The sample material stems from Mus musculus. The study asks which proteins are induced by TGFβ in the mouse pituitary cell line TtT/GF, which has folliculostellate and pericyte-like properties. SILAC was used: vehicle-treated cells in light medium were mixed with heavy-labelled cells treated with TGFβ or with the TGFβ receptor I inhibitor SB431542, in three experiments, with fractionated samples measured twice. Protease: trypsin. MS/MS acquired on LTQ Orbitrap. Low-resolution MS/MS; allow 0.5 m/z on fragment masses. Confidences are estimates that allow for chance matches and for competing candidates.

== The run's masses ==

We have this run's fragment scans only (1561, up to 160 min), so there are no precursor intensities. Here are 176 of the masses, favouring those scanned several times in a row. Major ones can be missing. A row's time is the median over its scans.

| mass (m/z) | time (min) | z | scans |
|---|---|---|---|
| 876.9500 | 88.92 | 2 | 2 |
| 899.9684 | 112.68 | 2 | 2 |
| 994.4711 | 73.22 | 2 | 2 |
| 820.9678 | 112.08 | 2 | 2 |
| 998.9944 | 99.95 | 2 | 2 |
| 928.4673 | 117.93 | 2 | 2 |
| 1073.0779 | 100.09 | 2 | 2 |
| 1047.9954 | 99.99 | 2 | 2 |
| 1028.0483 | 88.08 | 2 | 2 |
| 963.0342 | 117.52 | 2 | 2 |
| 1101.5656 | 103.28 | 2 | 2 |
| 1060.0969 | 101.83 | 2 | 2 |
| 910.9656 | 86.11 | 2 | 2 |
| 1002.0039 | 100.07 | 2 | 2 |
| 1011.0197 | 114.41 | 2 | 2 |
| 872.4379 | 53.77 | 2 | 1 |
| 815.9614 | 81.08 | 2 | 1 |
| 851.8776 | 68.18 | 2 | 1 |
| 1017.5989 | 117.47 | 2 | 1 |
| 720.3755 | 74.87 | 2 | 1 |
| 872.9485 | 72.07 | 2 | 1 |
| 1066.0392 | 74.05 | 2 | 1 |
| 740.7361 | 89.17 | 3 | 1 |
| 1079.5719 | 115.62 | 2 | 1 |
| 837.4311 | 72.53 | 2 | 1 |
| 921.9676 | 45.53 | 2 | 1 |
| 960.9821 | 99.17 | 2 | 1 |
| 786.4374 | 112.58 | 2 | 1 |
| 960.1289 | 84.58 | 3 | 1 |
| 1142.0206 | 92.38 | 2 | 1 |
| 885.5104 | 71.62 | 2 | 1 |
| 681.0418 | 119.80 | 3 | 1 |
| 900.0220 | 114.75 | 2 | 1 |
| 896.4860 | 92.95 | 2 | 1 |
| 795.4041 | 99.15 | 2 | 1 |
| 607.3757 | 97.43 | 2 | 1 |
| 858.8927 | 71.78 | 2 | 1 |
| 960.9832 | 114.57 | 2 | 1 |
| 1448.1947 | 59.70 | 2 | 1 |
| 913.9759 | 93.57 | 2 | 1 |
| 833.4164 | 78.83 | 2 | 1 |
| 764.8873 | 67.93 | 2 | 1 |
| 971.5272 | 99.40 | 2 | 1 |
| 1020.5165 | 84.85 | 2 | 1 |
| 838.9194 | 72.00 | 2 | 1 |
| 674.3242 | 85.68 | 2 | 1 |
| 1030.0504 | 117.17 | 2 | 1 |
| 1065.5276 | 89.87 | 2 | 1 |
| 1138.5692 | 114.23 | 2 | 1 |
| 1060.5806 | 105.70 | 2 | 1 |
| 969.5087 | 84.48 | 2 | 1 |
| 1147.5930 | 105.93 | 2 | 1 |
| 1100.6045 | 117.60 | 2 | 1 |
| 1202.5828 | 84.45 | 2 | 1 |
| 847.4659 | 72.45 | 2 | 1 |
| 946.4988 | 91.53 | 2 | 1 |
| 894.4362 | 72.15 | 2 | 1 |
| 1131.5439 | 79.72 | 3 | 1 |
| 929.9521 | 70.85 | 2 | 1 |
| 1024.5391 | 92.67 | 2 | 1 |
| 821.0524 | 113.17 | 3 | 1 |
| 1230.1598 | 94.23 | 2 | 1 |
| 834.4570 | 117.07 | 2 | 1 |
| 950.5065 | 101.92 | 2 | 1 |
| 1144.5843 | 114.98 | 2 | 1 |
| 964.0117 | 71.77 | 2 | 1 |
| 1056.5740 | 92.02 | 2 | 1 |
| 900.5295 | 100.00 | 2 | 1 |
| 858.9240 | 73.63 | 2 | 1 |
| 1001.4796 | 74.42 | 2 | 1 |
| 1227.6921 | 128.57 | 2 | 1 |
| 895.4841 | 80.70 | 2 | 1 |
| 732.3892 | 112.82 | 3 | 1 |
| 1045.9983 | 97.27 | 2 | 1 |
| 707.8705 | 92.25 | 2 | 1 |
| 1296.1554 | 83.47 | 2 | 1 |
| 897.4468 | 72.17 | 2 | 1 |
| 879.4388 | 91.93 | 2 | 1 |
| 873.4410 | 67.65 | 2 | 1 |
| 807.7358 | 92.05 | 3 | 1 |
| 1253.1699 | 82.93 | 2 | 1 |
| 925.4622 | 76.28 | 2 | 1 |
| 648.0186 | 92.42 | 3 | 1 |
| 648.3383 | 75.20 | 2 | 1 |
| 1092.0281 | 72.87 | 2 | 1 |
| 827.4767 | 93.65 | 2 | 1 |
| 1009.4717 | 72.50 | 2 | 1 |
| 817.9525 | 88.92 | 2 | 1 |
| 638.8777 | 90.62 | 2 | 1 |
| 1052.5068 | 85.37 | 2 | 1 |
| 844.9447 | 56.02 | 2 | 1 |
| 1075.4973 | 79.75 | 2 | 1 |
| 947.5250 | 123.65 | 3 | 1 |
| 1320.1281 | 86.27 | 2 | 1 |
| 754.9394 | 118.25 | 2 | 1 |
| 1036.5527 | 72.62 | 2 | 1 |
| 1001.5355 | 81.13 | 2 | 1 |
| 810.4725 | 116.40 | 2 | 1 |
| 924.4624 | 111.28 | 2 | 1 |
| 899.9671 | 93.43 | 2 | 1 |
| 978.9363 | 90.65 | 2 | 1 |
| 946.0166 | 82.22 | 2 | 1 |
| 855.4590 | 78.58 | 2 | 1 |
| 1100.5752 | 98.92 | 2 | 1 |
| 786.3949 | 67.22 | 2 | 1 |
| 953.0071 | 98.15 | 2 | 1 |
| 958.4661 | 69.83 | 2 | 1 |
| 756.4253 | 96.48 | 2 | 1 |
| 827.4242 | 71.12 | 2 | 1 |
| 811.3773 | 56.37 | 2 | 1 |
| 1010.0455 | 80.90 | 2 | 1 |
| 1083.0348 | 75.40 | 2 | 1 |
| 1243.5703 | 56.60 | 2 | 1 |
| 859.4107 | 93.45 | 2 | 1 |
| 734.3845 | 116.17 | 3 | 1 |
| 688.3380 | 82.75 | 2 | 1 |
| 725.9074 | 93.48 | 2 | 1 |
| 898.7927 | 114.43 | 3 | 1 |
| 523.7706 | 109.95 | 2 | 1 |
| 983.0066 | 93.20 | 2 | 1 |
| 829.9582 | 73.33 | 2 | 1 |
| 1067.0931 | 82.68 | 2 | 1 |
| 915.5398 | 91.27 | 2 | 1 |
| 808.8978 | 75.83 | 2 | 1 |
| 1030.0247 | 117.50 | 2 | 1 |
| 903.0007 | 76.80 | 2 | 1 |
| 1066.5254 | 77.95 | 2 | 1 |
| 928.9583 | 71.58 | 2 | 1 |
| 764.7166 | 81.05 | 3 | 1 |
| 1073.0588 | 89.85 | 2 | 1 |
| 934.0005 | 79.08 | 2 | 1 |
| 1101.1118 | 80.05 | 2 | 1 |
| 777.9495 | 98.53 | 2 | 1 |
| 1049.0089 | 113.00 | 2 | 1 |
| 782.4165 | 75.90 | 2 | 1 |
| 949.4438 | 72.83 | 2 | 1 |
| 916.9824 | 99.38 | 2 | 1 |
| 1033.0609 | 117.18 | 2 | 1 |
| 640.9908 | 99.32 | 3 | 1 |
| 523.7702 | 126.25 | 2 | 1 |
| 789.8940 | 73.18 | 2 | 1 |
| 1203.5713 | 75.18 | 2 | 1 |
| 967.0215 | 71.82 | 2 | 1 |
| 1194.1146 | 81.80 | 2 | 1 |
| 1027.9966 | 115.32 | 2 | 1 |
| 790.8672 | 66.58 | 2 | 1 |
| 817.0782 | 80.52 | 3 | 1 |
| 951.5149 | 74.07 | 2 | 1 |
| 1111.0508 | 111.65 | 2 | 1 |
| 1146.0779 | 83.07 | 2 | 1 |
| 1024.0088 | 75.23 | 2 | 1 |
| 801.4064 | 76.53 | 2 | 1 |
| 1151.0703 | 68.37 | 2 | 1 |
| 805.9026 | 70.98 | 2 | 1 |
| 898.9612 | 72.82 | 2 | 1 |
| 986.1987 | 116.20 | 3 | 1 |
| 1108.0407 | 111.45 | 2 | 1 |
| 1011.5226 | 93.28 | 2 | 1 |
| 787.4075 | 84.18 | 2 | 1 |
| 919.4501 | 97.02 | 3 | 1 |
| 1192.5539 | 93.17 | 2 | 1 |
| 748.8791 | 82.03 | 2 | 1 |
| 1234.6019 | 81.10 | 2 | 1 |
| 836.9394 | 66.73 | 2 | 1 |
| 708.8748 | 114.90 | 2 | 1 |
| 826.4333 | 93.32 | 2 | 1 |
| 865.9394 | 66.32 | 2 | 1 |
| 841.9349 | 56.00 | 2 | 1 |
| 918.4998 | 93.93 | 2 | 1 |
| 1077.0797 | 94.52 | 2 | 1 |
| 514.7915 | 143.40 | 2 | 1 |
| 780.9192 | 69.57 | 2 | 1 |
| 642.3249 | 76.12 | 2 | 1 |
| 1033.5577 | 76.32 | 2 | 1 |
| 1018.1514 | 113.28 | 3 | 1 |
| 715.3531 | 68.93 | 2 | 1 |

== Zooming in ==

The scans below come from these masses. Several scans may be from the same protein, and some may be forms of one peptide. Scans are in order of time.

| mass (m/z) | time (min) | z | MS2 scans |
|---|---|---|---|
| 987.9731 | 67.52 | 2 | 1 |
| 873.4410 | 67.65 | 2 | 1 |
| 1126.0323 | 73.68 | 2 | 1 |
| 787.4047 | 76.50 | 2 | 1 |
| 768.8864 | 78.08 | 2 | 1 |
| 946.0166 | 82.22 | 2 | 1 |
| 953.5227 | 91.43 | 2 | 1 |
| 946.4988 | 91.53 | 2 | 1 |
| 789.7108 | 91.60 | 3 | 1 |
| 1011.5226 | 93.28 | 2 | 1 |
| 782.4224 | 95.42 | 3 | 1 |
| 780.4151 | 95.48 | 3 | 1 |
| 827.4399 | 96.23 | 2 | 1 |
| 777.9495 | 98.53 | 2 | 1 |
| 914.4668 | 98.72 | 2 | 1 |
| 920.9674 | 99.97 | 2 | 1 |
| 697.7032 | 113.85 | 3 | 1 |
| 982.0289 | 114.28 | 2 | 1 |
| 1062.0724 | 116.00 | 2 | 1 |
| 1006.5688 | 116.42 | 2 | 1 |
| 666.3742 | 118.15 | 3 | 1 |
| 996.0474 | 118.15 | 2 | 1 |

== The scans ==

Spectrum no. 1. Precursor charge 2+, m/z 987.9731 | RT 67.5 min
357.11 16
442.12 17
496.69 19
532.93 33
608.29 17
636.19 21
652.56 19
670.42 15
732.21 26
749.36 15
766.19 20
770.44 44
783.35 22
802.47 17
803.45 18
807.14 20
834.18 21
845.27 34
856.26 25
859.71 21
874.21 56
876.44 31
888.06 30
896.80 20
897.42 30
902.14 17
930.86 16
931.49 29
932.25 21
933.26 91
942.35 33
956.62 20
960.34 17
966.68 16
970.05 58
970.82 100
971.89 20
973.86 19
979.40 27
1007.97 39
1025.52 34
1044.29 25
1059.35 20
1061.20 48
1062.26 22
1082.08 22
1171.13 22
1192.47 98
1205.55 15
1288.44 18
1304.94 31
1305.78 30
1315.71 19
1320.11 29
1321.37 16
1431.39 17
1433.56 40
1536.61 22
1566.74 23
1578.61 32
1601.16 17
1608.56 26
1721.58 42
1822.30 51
Rank 1: INEANQLMQYDQC(+57.02)LTK(+6.02) 99%
Protein: N-acetylgalactosaminyltransferase 7 (Galnt7, Q80VA0)
Fragment assignments: 770.44 is y6, 933.26 is y7, 1061.20 is y8, 1192.47 is y9, 1433.56 is y11, 874.21 is y14^2+, 931.49 is y15^2+, 357.11 is b3, 670.42 is b6, 783.35 is b7, 1205.55 is b10, 1608.56 is b13, 1721.58 is b14, 1044.29 is y8-NH3, 1288.44 is y10-NH3, 766.19 is b7-NH3, 1431.39 is b12-NH3, 1062.26 is y8 iso1

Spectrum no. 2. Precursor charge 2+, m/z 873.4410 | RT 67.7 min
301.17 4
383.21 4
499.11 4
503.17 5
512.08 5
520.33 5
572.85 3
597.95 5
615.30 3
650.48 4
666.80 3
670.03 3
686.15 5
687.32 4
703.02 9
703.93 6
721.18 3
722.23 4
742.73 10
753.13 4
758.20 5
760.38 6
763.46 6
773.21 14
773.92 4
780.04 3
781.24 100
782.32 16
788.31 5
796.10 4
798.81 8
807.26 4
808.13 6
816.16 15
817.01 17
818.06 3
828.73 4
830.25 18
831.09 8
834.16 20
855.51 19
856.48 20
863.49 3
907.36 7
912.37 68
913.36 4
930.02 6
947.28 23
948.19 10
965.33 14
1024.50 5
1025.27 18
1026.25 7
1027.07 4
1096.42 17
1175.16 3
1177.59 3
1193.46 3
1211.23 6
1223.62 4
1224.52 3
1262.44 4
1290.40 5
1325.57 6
Rank 1: ISYGNDALMPSLTETK(+6.02) 99%
Protein: Amyloid-beta precursor protein (App, P12023)
Fragment assignments: 383.21 is y3, 781.24 is y7, 912.37 is y8, 1025.27 is y9, 1096.42 is y10, 1325.57 is y12, 773.21 is y14^2+, 721.18 is b7, 834.16 is b8, 965.33 is b9, 1262.44 is b12, 1193.46 is y11-H2O, 703.02 is b7-H2O, 816.16 is b8-H2O, 947.28 is b9-H2O, 817.01 is y15^2+ or b8-NH3, 782.32 is y7 iso1, 913.36 is y8 iso1, 948.19 is b9-H2O iso1, 1026.25 is y9 iso1

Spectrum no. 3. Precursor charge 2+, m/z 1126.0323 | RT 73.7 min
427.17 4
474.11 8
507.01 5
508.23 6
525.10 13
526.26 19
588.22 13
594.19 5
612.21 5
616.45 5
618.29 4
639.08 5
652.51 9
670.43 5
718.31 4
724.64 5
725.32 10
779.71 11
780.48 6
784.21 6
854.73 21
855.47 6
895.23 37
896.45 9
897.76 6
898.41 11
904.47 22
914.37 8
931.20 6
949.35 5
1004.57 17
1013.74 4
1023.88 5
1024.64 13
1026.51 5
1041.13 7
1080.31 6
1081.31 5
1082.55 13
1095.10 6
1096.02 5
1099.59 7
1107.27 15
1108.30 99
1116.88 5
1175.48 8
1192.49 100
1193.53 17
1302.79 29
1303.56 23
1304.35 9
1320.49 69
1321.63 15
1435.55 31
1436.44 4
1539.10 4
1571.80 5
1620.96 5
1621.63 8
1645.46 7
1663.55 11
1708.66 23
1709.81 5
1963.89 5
Rank 1: ENAEVSWDQPAEGLHNWIR 99%
Protein: Mitochondrial 10-formyltetrahydrofolate dehydrogenase (Aldh1l2, Q8K009)
Fragment assignments: 474.11 is y3, 588.22 is y4, 725.32 is y5, 895.23 is y7, 1192.49 is y10, 1320.49 is y11, 1435.55 is y12, 718.31 is y12^2+, 1621.63 is y13, 1708.66 is y14, 854.73 is y14^2+, 904.47 is y15^2+, 1004.57 is y17^2+, 931.20 is b8, 1663.55 is b15, 1963.89 is b17, 1175.48 is y10-NH3, 525.10 is b5-H2O, 612.21 is b6-H2O, 1645.46 is b15-H2O, 1116.88 is p-H2O^2+, 1193.53 is y10 iso1, 1321.63 is y11 iso1, 1436.44 is y12 iso1, 1709.81 is y14 iso1

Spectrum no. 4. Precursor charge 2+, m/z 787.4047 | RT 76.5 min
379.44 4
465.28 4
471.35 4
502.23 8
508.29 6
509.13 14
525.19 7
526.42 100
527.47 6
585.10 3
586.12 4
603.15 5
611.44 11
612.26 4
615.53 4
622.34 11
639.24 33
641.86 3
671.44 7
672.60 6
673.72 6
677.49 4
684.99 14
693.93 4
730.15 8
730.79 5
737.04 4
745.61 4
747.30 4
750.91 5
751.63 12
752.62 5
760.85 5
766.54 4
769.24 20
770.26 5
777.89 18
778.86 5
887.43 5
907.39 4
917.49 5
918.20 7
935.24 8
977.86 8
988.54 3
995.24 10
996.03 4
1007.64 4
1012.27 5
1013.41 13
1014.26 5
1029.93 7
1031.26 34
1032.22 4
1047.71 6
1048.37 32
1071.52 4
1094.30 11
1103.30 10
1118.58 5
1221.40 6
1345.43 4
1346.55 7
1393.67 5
Rank 1: NLNEDTTFLPFTR(+6.02) 99%
Protein: Thimet oligopeptidase (Thop1, Q8C1A5)
Fragment assignments: 526.42 is y4, 639.24 is y5, 887.43 is y7, 988.54 is y8, 1103.30 is y9, 1346.55 is y11, 673.72 is y11^2+, 586.12 is b5, 935.24 is b8, 1048.37 is b9, 1393.67 is b12, 509.13 is y4-NH3, 622.34 is y5-NH3, 769.24 is y6-NH3, 918.20 is b8-NH3, 1031.26 is b9-NH3, 527.47 is y4 iso1, 1032.22 is b9-NH3 iso1

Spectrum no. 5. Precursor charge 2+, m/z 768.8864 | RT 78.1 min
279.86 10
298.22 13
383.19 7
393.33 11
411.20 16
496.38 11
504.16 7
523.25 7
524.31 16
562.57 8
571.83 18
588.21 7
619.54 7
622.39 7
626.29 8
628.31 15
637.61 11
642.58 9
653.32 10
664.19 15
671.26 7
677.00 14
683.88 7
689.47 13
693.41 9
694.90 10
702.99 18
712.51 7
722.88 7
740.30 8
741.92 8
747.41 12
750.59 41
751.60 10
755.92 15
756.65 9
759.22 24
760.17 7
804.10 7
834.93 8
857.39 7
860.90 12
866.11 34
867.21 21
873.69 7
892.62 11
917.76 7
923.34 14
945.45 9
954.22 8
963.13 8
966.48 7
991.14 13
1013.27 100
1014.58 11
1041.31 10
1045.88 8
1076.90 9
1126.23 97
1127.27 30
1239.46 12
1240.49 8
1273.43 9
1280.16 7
Rank 1: SPLIIFSDC(+57.02)DLEK 99%
Protein: Mitochondrial 10-formyltetrahydrofolate dehydrogenase (Aldh1l2, Q8K009)
Fragment assignments: 504.16 is y4, 664.19 is y5, 866.11 is y7, 1013.27 is y8, 1126.23 is y9, 1239.46 is y10, 677.00 is y11^2+, 298.22 is b3, 411.20 is b4, 524.31 is b5, 671.26 is b6, 279.86 is b3-H2O, 393.33 is b4-H2O, 653.32 is b6-H2O, 740.30 is b7-H2O, 383.19 is a4, 496.38 is a5, 867.21 is y7 iso1, 1127.27 is y9 iso1, 1240.49 is y10 iso1

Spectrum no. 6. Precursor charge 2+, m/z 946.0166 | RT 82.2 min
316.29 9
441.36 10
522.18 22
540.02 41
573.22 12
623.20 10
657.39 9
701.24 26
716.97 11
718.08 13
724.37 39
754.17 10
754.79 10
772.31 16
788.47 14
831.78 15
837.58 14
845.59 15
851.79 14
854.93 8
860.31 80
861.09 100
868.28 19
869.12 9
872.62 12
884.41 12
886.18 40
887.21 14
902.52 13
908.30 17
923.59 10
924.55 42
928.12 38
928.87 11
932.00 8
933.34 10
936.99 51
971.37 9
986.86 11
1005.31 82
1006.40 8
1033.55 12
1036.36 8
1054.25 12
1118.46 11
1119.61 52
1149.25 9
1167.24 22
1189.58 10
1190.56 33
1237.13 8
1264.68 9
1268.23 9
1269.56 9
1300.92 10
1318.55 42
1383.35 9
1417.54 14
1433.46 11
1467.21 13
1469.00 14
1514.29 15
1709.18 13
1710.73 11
Rank 1: DISSAVQANPALTELSLR(+6.02) 99%
Protein: Ribonuclease inhibitor (Rnh1, Q91VI7)
Fragment assignments: 623.20 is y5, 724.37 is y6, 837.58 is y7, 908.30 is y8, 1005.31 is y9, 1119.61 is y10, 1190.56 is y11, 1318.55 is y12, 1417.54 is y13, 788.47 is y15^2+, 831.78 is y16^2+, 573.22 is b6, 701.24 is b7, 772.31 is b8, 886.18 is b9, 1054.25 is b11, 1167.24 is b12, 1710.73 is b17, 754.17 is b8-H2O, 868.28 is b9-H2O, 1036.36 is b11-H2O, 936.99 is p-H2O^2+, 869.12 is b9-H2O iso1, 887.21 is b9 iso1, 1006.40 is y9 iso1

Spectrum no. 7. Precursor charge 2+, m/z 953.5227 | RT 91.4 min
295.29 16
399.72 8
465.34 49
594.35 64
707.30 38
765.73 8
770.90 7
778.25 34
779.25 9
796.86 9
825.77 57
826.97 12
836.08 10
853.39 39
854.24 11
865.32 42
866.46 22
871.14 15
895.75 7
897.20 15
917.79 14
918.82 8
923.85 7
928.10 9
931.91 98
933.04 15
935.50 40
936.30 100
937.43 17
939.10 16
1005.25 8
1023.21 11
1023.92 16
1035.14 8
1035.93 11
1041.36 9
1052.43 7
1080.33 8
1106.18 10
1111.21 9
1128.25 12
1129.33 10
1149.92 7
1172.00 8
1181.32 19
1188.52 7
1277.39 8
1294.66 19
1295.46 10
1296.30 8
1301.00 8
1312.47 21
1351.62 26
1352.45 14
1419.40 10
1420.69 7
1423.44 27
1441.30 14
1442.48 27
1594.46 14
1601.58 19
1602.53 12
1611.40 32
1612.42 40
Rank 1: TVLQIDNSVASALEGINR(+6.02) 99%
Protein: Mitochondrial import receptor subunit TOM34 (Tomm34, Q9CYG7)
Fragment assignments: 295.29 is y2, 465.34 is y4, 594.35 is y5, 707.30 is y6, 778.25 is y7, 865.32 is y8, 936.30 is y9, 1351.62 is y13, 796.86 is y15^2+, 871.14 is b8, 1041.36 is b10, 1128.25 is b11, 1312.47 is b13, 1294.66 is b13-H2O, 853.39 is y16^2+ or b8-H2O, 779.25 is y7 iso1, 866.46 is y8 iso1, 937.43 is y9 iso1, 1129.33 is b11 iso1, 1352.45 is y13 iso1

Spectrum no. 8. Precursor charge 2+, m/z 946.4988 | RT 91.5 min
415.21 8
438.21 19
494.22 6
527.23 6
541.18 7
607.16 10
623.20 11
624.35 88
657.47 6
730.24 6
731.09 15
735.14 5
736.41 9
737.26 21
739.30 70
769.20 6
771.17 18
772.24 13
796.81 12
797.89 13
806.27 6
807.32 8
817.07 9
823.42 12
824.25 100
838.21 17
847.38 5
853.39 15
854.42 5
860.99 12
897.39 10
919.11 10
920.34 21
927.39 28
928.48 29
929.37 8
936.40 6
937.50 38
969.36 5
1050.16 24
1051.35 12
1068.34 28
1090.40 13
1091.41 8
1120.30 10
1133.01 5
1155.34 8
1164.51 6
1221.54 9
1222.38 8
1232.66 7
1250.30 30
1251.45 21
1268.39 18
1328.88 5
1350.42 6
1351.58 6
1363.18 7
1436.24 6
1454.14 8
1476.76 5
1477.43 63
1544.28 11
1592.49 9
Rank 1: VSIDPESNIISIWNNGK(+6.02) 99%
Protein: DNA topoisomerase 2-beta (Top2b, Q64511)
Fragment assignments: 438.21 is y4, 624.35 is y5, 737.26 is y6, 824.25 is y7, 1164.51 is y10, 1477.43 is y13, 739.30 is y13^2+, 1592.49 is y14, 796.81 is y14^2+, 853.39 is y15^2+, 415.21 is b4, 1068.34 is b10, 1155.34 is b11, 1268.39 is b12, 607.16 is y5-NH3, 806.27 is y7-H2O, 807.32 is y7-NH3, 920.34 is y8-NH3, 730.24 is y13-H2O^2+, 494.22 is b5-H2O, 623.20 is b6-H2O

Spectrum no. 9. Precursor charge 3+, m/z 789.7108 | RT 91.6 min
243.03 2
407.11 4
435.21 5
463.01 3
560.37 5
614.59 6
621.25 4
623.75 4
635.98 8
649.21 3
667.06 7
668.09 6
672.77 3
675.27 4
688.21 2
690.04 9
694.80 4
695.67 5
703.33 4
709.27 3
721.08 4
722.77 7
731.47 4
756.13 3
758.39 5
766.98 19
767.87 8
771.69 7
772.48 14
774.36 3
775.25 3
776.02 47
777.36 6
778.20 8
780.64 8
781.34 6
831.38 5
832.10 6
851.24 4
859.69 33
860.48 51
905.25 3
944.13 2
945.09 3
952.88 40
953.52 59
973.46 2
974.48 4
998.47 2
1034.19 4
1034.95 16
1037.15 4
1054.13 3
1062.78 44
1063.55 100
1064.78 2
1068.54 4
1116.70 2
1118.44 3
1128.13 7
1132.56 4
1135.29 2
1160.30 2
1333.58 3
Rank 1: LEGYWGEAQSLC(+57.02)QAVDEHLR(+6.02) 99%
Protein: Neurabin-2 (Ppp1r9b, Q6R891)
Fragment assignments: 560.37 is y4, 675.27 is y5, 774.36 is y6, 973.46 is y8, 623.75 is y10^2+, 1333.58 is y11, 731.47 is y12^2+, 766.98 is y13^2+, 831.38 is y14^2+, 859.69 is y15^2+, 952.88 is y16^2+, 1034.95 is y17^2+, 690.04 is y17^3+, 1062.78 is y18^2+, 243.03 is b2, 649.21 is b5

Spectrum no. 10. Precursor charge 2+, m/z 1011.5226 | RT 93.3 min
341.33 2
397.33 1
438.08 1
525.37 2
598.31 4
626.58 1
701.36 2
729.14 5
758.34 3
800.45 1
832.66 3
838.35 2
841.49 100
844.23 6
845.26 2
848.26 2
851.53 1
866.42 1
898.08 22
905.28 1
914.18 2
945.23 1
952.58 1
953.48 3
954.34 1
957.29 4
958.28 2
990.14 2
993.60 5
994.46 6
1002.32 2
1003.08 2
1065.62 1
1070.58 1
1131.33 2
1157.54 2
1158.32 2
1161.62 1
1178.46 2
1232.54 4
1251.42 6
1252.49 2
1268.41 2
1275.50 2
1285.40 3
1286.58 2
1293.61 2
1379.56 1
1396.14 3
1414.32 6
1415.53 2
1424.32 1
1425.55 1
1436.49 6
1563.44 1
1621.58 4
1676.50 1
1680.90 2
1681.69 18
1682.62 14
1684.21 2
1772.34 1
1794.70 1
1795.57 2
Rank 1: QVIPGLEQSLLDMC(+57.02)VGEK(+6.02) 99%
Protein: Peptidyl-prolyl cis-trans isomerase FKBP11 (Fkbp11, Q9D1M7)
Fragment assignments: 598.31 is y5, 729.14 is y6, 844.23 is y7, 957.29 is y8, 1285.40 is y11, 1414.32 is y12, 1681.69 is y15, 841.49 is y15^2+, 898.08 is y16^2+, 1178.46 is b11, 1268.41 is y11-NH3, 848.26 is b8-NH3, 845.26 is y7 iso1, 958.28 is y8 iso1, 1286.58 is y11 iso1, 1682.62 is y15 iso1

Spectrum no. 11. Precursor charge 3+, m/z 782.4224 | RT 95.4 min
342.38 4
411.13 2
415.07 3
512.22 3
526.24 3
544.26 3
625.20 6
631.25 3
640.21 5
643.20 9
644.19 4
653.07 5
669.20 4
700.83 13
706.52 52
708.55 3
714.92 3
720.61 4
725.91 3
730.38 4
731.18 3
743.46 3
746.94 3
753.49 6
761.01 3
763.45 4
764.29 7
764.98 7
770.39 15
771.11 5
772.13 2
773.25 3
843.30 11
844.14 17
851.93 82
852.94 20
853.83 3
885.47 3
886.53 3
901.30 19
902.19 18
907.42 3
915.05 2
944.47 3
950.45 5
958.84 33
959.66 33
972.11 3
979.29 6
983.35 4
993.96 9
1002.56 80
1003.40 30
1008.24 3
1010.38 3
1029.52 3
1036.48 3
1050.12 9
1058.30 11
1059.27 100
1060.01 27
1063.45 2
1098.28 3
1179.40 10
Rank 1: VELSDVQNPAISITDNVLHFK(+6.02) 99%
Protein: Very-long-chain (3R)-3-hydroxyacyl-CoA dehydratase 3 (Hacd3, Q8K2C9)
Fragment assignments: 763.45 is y6, 979.29 is y8, 1179.40 is y10, 851.93 is y15^2+, 901.30 is y16^2+, 958.84 is y17^2+, 1002.56 is y18^2+, 1059.27 is y19^2+, 706.52 is y19^3+, 544.26 is b5, 643.20 is b6, 771.11 is b7, 631.25 is y5-H2O, 1050.12 is y19-H2O^2+, 411.13 is b4-H2O, 625.20 is b6-H2O, 843.30 is y15-NH3^2+ or y15-H2O^2+, 993.96 is y18-NH3^2+ or y18-H2O^2+, 644.19 is b6 iso1, 772.13 is b7 iso1

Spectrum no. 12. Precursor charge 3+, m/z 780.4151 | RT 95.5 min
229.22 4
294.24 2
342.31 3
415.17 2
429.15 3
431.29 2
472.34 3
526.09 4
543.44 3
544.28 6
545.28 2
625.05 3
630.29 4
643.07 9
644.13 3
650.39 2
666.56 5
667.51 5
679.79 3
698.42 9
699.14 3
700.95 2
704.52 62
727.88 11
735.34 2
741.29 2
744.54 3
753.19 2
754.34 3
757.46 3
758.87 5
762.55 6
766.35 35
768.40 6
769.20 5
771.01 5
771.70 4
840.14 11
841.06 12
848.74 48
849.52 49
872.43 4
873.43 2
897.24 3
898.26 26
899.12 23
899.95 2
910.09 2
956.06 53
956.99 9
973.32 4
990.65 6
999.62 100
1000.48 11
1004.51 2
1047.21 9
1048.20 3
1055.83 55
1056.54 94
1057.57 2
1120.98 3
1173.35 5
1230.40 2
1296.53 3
Against scan 11, the neutral mass is about 6.02 Da lighter. Recurring here: that scan's b7. Moved by the same mass, divided by the ion's charge: that scan's y8 to 973.32, y10 to 1173.35, y17^2+ to 956.06, y18^2+ to 999.62, y19^2+ to 1056.54.
Rank 1: VELSDVQNPAISITDNVLHFK 99%
Protein: Very-long-chain (3R)-3-hydroxyacyl-CoA dehydratase 3 (Hacd3, Q8K2C9)
Fragment assignments: 872.43 is y7, 973.32 is y8, 1173.35 is y10, 727.88 is y13^2+, 956.06 is y17^2+, 999.62 is y18^2+, 1056.54 is y19^2+, 704.52 is y19^3+, 429.15 is b4, 771.01 is b7, 698.42 is y19-H2O^3+, 753.19 is b7-H2O, 643.07 is y5 or b6, 848.74 is y15^2+ or b16^2+, 898.26 is y16^2+ or b17^2+, 1047.21 is y19-H2O^2+ or y19-NH3^2+, 873.43 is y7 iso1

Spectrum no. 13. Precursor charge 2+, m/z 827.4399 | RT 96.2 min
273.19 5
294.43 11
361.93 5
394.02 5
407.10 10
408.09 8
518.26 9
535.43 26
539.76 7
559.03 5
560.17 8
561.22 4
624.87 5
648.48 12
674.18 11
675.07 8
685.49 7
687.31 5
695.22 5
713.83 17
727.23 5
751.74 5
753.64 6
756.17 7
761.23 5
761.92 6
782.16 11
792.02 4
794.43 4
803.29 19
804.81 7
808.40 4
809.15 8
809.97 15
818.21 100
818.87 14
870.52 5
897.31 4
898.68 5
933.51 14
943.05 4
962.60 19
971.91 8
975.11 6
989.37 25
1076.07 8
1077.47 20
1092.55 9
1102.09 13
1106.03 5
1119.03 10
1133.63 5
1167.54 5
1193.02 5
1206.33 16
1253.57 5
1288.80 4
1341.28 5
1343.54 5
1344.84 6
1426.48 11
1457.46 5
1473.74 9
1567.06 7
Rank 1: QVGYEDQWLQLLR(+6.02) 99%
Protein: Multifunctional procollagen lysine hydroxylase and glycosyltransferase LH3 (Plod3, Q9R0E1)
Fragment assignments: 294.43 is y2, 407.10 is y3, 535.43 is y4, 648.48 is y5, 962.60 is y7, 1077.47 is y8, 1206.33 is y9, 685.49 is y10^2+, 1426.48 is y11, 713.83 is y11^2+, 1473.74 is b12, 518.26 is y4-NH3, 559.03 is b5-H2O, 560.17 is b5-NH3, 674.18 is b6-H2O, 803.29 is b7-NH3, 989.37 is b8-NH3, 1343.54 is b11-NH3, 818.21 is p-H2O^2+

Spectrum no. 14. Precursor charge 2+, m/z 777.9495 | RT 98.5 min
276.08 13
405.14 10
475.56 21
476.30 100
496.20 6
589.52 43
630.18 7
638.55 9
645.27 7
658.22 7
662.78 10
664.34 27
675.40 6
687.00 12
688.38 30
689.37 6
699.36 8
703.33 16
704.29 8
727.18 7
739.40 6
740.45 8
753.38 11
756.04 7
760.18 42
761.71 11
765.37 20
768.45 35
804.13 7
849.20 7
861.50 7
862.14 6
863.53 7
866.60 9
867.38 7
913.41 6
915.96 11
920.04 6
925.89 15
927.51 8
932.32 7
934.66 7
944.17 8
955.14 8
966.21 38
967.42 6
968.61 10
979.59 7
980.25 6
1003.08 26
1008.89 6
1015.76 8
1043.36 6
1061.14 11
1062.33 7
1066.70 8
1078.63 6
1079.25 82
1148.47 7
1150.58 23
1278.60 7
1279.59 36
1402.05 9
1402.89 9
Rank 1: FQEFSDIVIPLIK(+6.02) 99%
Protein: Proteasome adapter and scaffold protein ECM29 (Ecpas, Q6PDI5)
Fragment assignments: 476.30 is y4, 589.52 is y5, 688.38 is y6, 1150.58 is y10, 1279.59 is y11, 276.08 is b2, 405.14 is b3, 966.21 is b8, 1079.25 is b9, 849.20 is b7-H2O, 1148.47 is a10, 768.45 is p-H2O^2+, 689.37 is y6 iso1

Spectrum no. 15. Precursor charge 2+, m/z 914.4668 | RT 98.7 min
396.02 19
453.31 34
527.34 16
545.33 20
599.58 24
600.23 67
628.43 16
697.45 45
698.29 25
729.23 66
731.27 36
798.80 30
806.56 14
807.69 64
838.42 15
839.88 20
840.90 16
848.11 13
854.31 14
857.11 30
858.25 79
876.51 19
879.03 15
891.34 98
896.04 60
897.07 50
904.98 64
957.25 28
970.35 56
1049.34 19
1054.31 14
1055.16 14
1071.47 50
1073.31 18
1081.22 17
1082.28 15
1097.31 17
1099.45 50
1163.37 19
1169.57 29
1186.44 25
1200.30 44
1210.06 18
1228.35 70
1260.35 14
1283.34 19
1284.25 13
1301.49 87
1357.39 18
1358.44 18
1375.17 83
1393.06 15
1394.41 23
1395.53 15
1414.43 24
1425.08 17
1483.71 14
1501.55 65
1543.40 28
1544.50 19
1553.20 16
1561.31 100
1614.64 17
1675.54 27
Rank 1: NVISLTENVEEFWNK(+6.02) 99%
Protein: Integrin beta-4 (Itgb4, A2A863)
Fragment assignments: 453.31 is y3, 600.23 is y4, 729.23 is y5, 858.25 is y6, 957.25 is y7, 1071.47 is y8, 1200.30 is y9, 1301.49 is y10, 1414.43 is y11, 1501.55 is y12, 1614.64 is y13, 807.69 is y13^2+, 857.11 is y14^2+, 628.43 is b6, 970.35 is b9, 1099.45 is b10, 1228.35 is b11, 1675.54 is b14, 1054.31 is y8-NH3, 396.02 is b4-H2O, 854.31 is b8-NH3, 1357.39 is b12-H2O, 1358.44 is b12-NH3, 527.34 is b5 or y8-H2O^2+, 904.98 is p-H2O^2+

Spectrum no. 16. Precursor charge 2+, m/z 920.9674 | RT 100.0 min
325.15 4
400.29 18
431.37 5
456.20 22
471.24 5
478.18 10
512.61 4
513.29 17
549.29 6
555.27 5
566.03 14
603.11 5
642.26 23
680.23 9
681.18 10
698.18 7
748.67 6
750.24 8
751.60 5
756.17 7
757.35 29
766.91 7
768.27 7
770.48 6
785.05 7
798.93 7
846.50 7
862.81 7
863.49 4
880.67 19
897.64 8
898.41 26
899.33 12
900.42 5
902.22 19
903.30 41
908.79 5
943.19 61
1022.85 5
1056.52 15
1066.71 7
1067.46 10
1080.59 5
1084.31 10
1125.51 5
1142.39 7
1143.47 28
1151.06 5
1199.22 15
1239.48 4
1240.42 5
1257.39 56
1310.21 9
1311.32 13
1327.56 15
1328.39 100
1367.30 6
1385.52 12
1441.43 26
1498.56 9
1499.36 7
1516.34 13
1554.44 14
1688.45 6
Rank 1: TGQLIANSIWDSVMGDK(+6.02) 99%
Protein: Protein prune homolog 2 (Prune2, Q52KR3)
Fragment assignments: 325.15 is y3, 456.20 is y4, 555.27 is y5, 642.26 is y6, 757.35 is y7, 943.19 is y8, 1056.52 is y9, 1143.47 is y10, 1257.39 is y11, 1328.39 is y12, 1441.43 is y13, 1554.44 is y14, 400.29 is b4, 513.29 is b5, 698.18 is b7, 898.41 is b9, 1084.31 is b10, 1385.52 is b13, 1125.51 is y10-H2O, 1239.48 is y11-H2O, 1240.42 is y11-NH3, 1311.32 is y12-NH3, 566.03 is b6-H2O, 680.23 is b7-H2O, 681.18 is b7-NH3, 768.27 is b8-NH3, 1067.46 is b10-NH3, 1498.56 is b14-H2O, 899.33 is b9 iso1

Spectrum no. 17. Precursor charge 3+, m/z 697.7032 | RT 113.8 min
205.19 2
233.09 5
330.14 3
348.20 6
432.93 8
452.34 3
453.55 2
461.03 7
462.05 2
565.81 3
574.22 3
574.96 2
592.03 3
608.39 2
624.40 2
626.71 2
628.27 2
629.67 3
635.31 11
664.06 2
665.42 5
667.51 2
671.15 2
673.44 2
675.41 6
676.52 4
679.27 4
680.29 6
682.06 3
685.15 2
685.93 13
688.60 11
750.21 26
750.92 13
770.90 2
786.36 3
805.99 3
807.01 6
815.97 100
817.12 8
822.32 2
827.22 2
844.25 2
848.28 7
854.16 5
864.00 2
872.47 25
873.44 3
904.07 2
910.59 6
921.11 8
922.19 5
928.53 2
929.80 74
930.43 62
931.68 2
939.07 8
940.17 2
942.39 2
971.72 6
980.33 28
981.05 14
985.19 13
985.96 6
Rank 1: MTDIMTEGITIVEDINK(+6.02)R(+6.02) 90%
Protein: Syntaxin-binding protein 1 (Stxbp1, O08599)
Fragment assignments: 786.36 is y6, 635.31 is y11^2+, 750.21 is y13^2+, 815.97 is y14^2+, 872.47 is y15^2+, 929.80 is y16^2+, 980.33 is y17^2+, 233.09 is b2, 348.20 is b3, 822.32 is b7, 330.14 is b3-H2O, 574.22 is b5-H2O

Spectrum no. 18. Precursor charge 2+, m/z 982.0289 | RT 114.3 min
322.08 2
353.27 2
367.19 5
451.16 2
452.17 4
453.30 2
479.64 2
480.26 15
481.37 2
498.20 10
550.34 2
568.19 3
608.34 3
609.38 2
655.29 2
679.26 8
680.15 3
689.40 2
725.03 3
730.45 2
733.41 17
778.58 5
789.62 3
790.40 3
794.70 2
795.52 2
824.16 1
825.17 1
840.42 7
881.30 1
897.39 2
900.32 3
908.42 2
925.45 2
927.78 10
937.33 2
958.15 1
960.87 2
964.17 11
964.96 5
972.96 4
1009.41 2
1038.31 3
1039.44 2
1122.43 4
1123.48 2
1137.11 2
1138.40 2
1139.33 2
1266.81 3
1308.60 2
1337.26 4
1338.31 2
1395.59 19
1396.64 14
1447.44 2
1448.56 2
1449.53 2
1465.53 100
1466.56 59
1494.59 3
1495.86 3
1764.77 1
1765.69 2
Rank 1: GLLTIPMDNTEVAQWLR(+6.02) 99%
Protein: Golgi-specific brefeldin A-resistance guanine nucleotide exchange factor 1 (Gbf1, Q6DFZ1)
Fragment assignments: 608.34 is y4, 679.26 is y5, 778.58 is y6, 1122.43 is y9, 1465.53 is y12, 733.41 is y12^2+, 840.42 is y14^2+, 498.20 is b5, 1448.56 is y12-NH3, 367.19 is b4-H2O, 1038.31 is b10-H2O, 480.26 is y3 or b5-H2O, 972.96 is p-H2O^2+, 609.38 is y4 iso1, 680.15 is y5 iso1, 1123.48 is y9 iso1, 1449.53 is y12-NH3 iso1, 1466.56 is y12 iso1

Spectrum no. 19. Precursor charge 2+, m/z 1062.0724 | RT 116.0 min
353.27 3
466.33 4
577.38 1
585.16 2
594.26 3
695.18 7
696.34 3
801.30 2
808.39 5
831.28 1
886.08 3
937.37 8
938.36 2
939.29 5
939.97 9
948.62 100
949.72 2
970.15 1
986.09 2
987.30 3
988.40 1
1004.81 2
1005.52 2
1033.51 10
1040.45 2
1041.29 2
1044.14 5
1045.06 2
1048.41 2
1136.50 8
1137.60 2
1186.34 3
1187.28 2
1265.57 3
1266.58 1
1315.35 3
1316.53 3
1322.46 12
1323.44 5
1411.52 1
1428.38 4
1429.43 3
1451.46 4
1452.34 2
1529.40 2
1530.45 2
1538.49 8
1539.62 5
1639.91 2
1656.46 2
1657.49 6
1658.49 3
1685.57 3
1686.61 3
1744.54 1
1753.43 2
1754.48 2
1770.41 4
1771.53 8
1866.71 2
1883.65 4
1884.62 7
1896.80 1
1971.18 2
Rank 1: NLPLFSEGEAQELTQILSK(+6.02) 99%
Protein: Synaptosomal-associated protein 47 (Snap47, Q8R570)
Fragment assignments: 594.26 is y5, 695.18 is y6, 808.39 is y7, 937.37 is y8, 1136.50 is y10, 1265.57 is y11, 1322.46 is y12, 1451.46 is y13, 1538.49 is y14, 1685.57 is y15, 948.62 is y17^2+, 1004.81 is y18^2+, 585.16 is b5, 801.30 is b7, 987.30 is b9, 1186.34 is b11, 1315.35 is b12, 1428.38 is b13, 1529.40 is b14, 1657.49 is b15, 1883.65 is b17, 1048.41 is y9-NH3, 939.29 is y17-H2O^2+, 970.15 is b9-NH3, 1866.71 is b17-NH3, 696.34 is y6 iso1, 938.36 is y8 iso1, 988.40 is b9 iso1, 1137.60 is y10 iso1, 1187.28 is b11 iso1, 1266.58 is y11 iso1, 1316.53 is b12 iso1, 1323.44 is y12 iso1, 1429.43 is b13 iso1, 1452.34 is y13 iso1, 1530.45 is b14 iso1, 1539.62 is y14 iso1, 1658.49 is b15 iso1, 1686.61 is y15 iso1

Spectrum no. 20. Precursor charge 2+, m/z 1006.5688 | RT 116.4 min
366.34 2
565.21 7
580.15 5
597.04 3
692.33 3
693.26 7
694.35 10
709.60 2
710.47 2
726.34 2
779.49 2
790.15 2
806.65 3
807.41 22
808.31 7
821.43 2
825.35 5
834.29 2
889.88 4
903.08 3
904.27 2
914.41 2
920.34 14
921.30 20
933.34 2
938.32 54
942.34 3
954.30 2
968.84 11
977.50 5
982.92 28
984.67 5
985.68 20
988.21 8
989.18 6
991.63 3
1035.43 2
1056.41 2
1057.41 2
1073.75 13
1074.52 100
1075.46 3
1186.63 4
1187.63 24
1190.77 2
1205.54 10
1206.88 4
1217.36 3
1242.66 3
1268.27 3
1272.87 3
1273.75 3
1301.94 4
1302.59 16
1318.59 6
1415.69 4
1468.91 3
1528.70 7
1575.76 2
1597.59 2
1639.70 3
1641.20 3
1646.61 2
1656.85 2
Rank 1: GANIQLLDLPGIIEGAAQGR(+6.02) 99%
Protein: Developmentally-regulated GTP-binding protein 2 (Drg2, Q9QXB9)
Fragment assignments: 565.21 is y6, 694.35 is y7, 977.50 is y10, 1074.52 is y11, 1187.63 is y12, 1302.59 is y13, 1415.69 is y14, 1528.70 is y15, 1656.85 is y16, 710.47 is b7, 825.35 is b8, 938.32 is b9, 1035.43 is b10, 1205.54 is b12, 1318.59 is b13, 1575.76 is b16, 1056.41 is y11-H2O, 968.84 is y19-H2O^2+, 580.15 is b6-NH3, 692.33 is b7-H2O, 693.26 is b7-NH3, 921.30 is b9-NH3, 807.41 is y8 or b8-H2O, 920.34 is y9 or b9-H2O

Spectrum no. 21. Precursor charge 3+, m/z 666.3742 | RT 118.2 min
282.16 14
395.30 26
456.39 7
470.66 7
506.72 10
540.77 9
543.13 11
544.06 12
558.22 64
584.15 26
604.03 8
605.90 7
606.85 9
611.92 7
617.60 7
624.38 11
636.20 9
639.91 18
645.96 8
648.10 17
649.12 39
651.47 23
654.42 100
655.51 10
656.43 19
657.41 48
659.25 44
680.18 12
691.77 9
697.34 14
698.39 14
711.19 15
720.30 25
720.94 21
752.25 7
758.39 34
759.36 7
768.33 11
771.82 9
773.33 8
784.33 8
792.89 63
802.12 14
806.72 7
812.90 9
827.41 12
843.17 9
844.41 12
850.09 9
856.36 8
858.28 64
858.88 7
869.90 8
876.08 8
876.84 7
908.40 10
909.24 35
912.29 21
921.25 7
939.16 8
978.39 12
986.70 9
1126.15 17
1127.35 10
Rank 1: VQENLLASGVDLVTYITR(+6.02) 99%
Protein: V-type proton ATPase subunit C 1 (Atp6v1c1, Q9Z1G3)
Fragment assignments: 282.16 is y2, 395.30 is y3, 558.22 is y4, 659.25 is y5, 758.39 is y6, 986.70 is y8, 543.13 is y9^2+, 584.15 is b5, 697.34 is b6, 768.33 is b7, 912.29 is b9, 720.30 is b14^2+, 802.12 is b15^2+, 858.28 is b16^2+, 909.24 is b17^2+, 680.18 is b6-NH3, 792.89 is b15-H2O^2+, 759.36 is y6 iso1

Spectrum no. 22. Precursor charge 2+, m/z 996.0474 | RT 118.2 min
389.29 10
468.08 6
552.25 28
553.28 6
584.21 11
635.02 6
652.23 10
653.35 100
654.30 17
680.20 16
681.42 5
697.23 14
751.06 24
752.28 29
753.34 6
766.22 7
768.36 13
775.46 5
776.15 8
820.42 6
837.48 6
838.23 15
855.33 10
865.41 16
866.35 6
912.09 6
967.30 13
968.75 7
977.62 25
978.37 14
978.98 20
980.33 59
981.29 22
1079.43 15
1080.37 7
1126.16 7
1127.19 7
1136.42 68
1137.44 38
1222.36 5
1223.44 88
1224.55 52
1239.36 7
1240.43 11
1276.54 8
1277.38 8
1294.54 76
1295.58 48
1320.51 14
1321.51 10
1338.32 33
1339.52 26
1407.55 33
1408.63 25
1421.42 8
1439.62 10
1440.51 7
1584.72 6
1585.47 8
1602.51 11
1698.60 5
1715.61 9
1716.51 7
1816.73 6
Against scan 21, this peptide measures about 6.02 Da lighter. Recurring here: scan 21's b5, b6, b7 and b9. Moved by the same mass: scan 21's y3 to 389.29, y4 to 552.25, y5 to 653.35, y6 to 752.28, y8 to 980.33.
Rank 1: VQENLLASGVDLVTYITR 99%
Protein: V-type proton ATPase subunit C 1 (Atp6v1c1, Q9Z1G3)
Fragment assignments: 389.29 is y3, 552.25 is y4, 653.35 is y5, 752.28 is y6, 865.41 is y7, 980.33 is y8, 1079.43 is y9, 1136.42 is y10, 1223.44 is y11, 1294.54 is y12, 1407.55 is y13, 584.21 is b5, 697.23 is b6, 768.36 is b7, 855.33 is b8, 912.09 is b9, 1239.36 is b12, 1338.32 is b13, 1439.62 is b14, 1602.51 is b15, 1715.61 is b16, 1816.73 is b17, 1276.54 is y12-H2O, 1277.38 is y12-NH3, 680.20 is b6-NH3, 751.06 is b7-NH3, 837.48 is b8-H2O, 838.23 is b8-NH3, 1222.36 is b12-NH3, 1320.51 is b13-H2O, 1421.42 is b14-H2O, 1584.72 is b15-H2O, 1585.47 is b15-NH3, 1698.60 is b16-NH3, 553.28 is y4 iso1, 654.30 is y5 iso1, 753.34 is y6 iso1, 866.35 is y7 iso1, 981.29 is y8 iso1, 1080.37 is y9 iso1, 1137.44 is y10 iso1, 1224.55 is y11 iso1, 1295.58 is y12 iso1, 1339.52 is b13 iso1, 1408.63 is y13 iso1, 1440.51 is b14 iso1, 1716.51 is b16 iso1

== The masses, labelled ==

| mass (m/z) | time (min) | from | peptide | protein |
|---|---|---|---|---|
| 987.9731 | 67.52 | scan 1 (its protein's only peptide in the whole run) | INEANQLMQYDQC(+57.02)LTK(+6.02) | Galnt7 (rests on one peptide) |
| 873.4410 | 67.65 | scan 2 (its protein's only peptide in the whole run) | ISYGNDALMPSLTETK(+6.02) | App (rests on one peptide) |
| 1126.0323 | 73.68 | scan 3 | ENAEVSWDQPAEGLHNWIR | Aldh1l2 |
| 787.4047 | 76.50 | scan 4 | NLNEDTTFLPFTR(+6.02) | Thop1 |
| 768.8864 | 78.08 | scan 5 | SPLIIFSDC(+57.02)DLEK | Aldh1l2 |
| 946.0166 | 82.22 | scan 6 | DISSAVQANPALTELSLR(+6.02) | Rnh1 |
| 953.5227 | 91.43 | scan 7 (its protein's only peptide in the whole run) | TVLQIDNSVASALEGINR(+6.02) | Tomm34 (rests on one peptide) |
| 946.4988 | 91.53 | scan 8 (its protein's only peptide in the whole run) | VSIDPESNIISIWNNGK(+6.02) | Top2b (rests on one peptide) |
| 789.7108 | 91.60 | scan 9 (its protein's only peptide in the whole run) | LEGYWGEAQSLC(+57.02)QAVDEHLR(+6.02) | Ppp1r9b (rests on one peptide) |
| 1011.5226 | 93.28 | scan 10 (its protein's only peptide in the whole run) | QVIPGLEQSLLDMC(+57.02)VGEK(+6.02) | Fkbp11 (rests on one peptide) |
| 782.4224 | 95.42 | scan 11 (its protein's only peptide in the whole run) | VELSDVQNPAISITDNVLHFK(+6.02) | Hacd3 (rests on one peptide) |
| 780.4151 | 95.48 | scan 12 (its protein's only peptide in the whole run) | VELSDVQNPAISITDNVLHFK | Hacd3 (rests on one peptide) |
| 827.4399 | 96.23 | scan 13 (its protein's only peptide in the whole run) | QVGYEDQWLQLLR(+6.02) | Plod3 (rests on one peptide) |
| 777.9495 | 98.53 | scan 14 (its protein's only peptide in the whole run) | FQEFSDIVIPLIK(+6.02) | Ecpas (rests on one peptide) |
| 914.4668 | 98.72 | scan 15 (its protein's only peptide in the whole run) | NVISLTENVEEFWNK(+6.02) | Itgb4 (rests on one peptide) |
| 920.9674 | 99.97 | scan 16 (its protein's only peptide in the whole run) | TGQLIANSIWDSVMGDK(+6.02) | Prune2 (rests on one peptide) |
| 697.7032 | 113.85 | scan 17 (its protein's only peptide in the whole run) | MTDIMTEGITIVEDINK(+6.02)R(+6.02) | Stxbp1 (rests on one peptide) |
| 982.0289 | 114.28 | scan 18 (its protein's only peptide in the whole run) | GLLTIPMDNTEVAQWLR(+6.02) | Gbf1 (rests on one peptide) |
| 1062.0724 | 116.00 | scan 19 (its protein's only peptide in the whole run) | NLPLFSEGEAQELTQILSK(+6.02) | Snap47 (rests on one peptide) |
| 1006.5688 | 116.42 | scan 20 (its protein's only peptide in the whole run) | GANIQLLDLPGIIEGAAQGR(+6.02) | Drg2 (rests on one peptide) |
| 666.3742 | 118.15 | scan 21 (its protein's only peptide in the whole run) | VQENLLASGVDLVTYITR(+6.02) | Atp6v1c1 (rests on one peptide) |
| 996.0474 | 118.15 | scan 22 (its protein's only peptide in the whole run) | VQENLLASGVDLVTYITR | Atp6v1c1 (rests on one peptide) |

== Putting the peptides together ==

- Scans 3 and 5: 2 peptides of Mitochondrial 10-formyltetrahydrofolate dehydrogenase (Aldh1l2, Q8K009). These scans cover residues 229-247 and 699-711 of its 923 residues.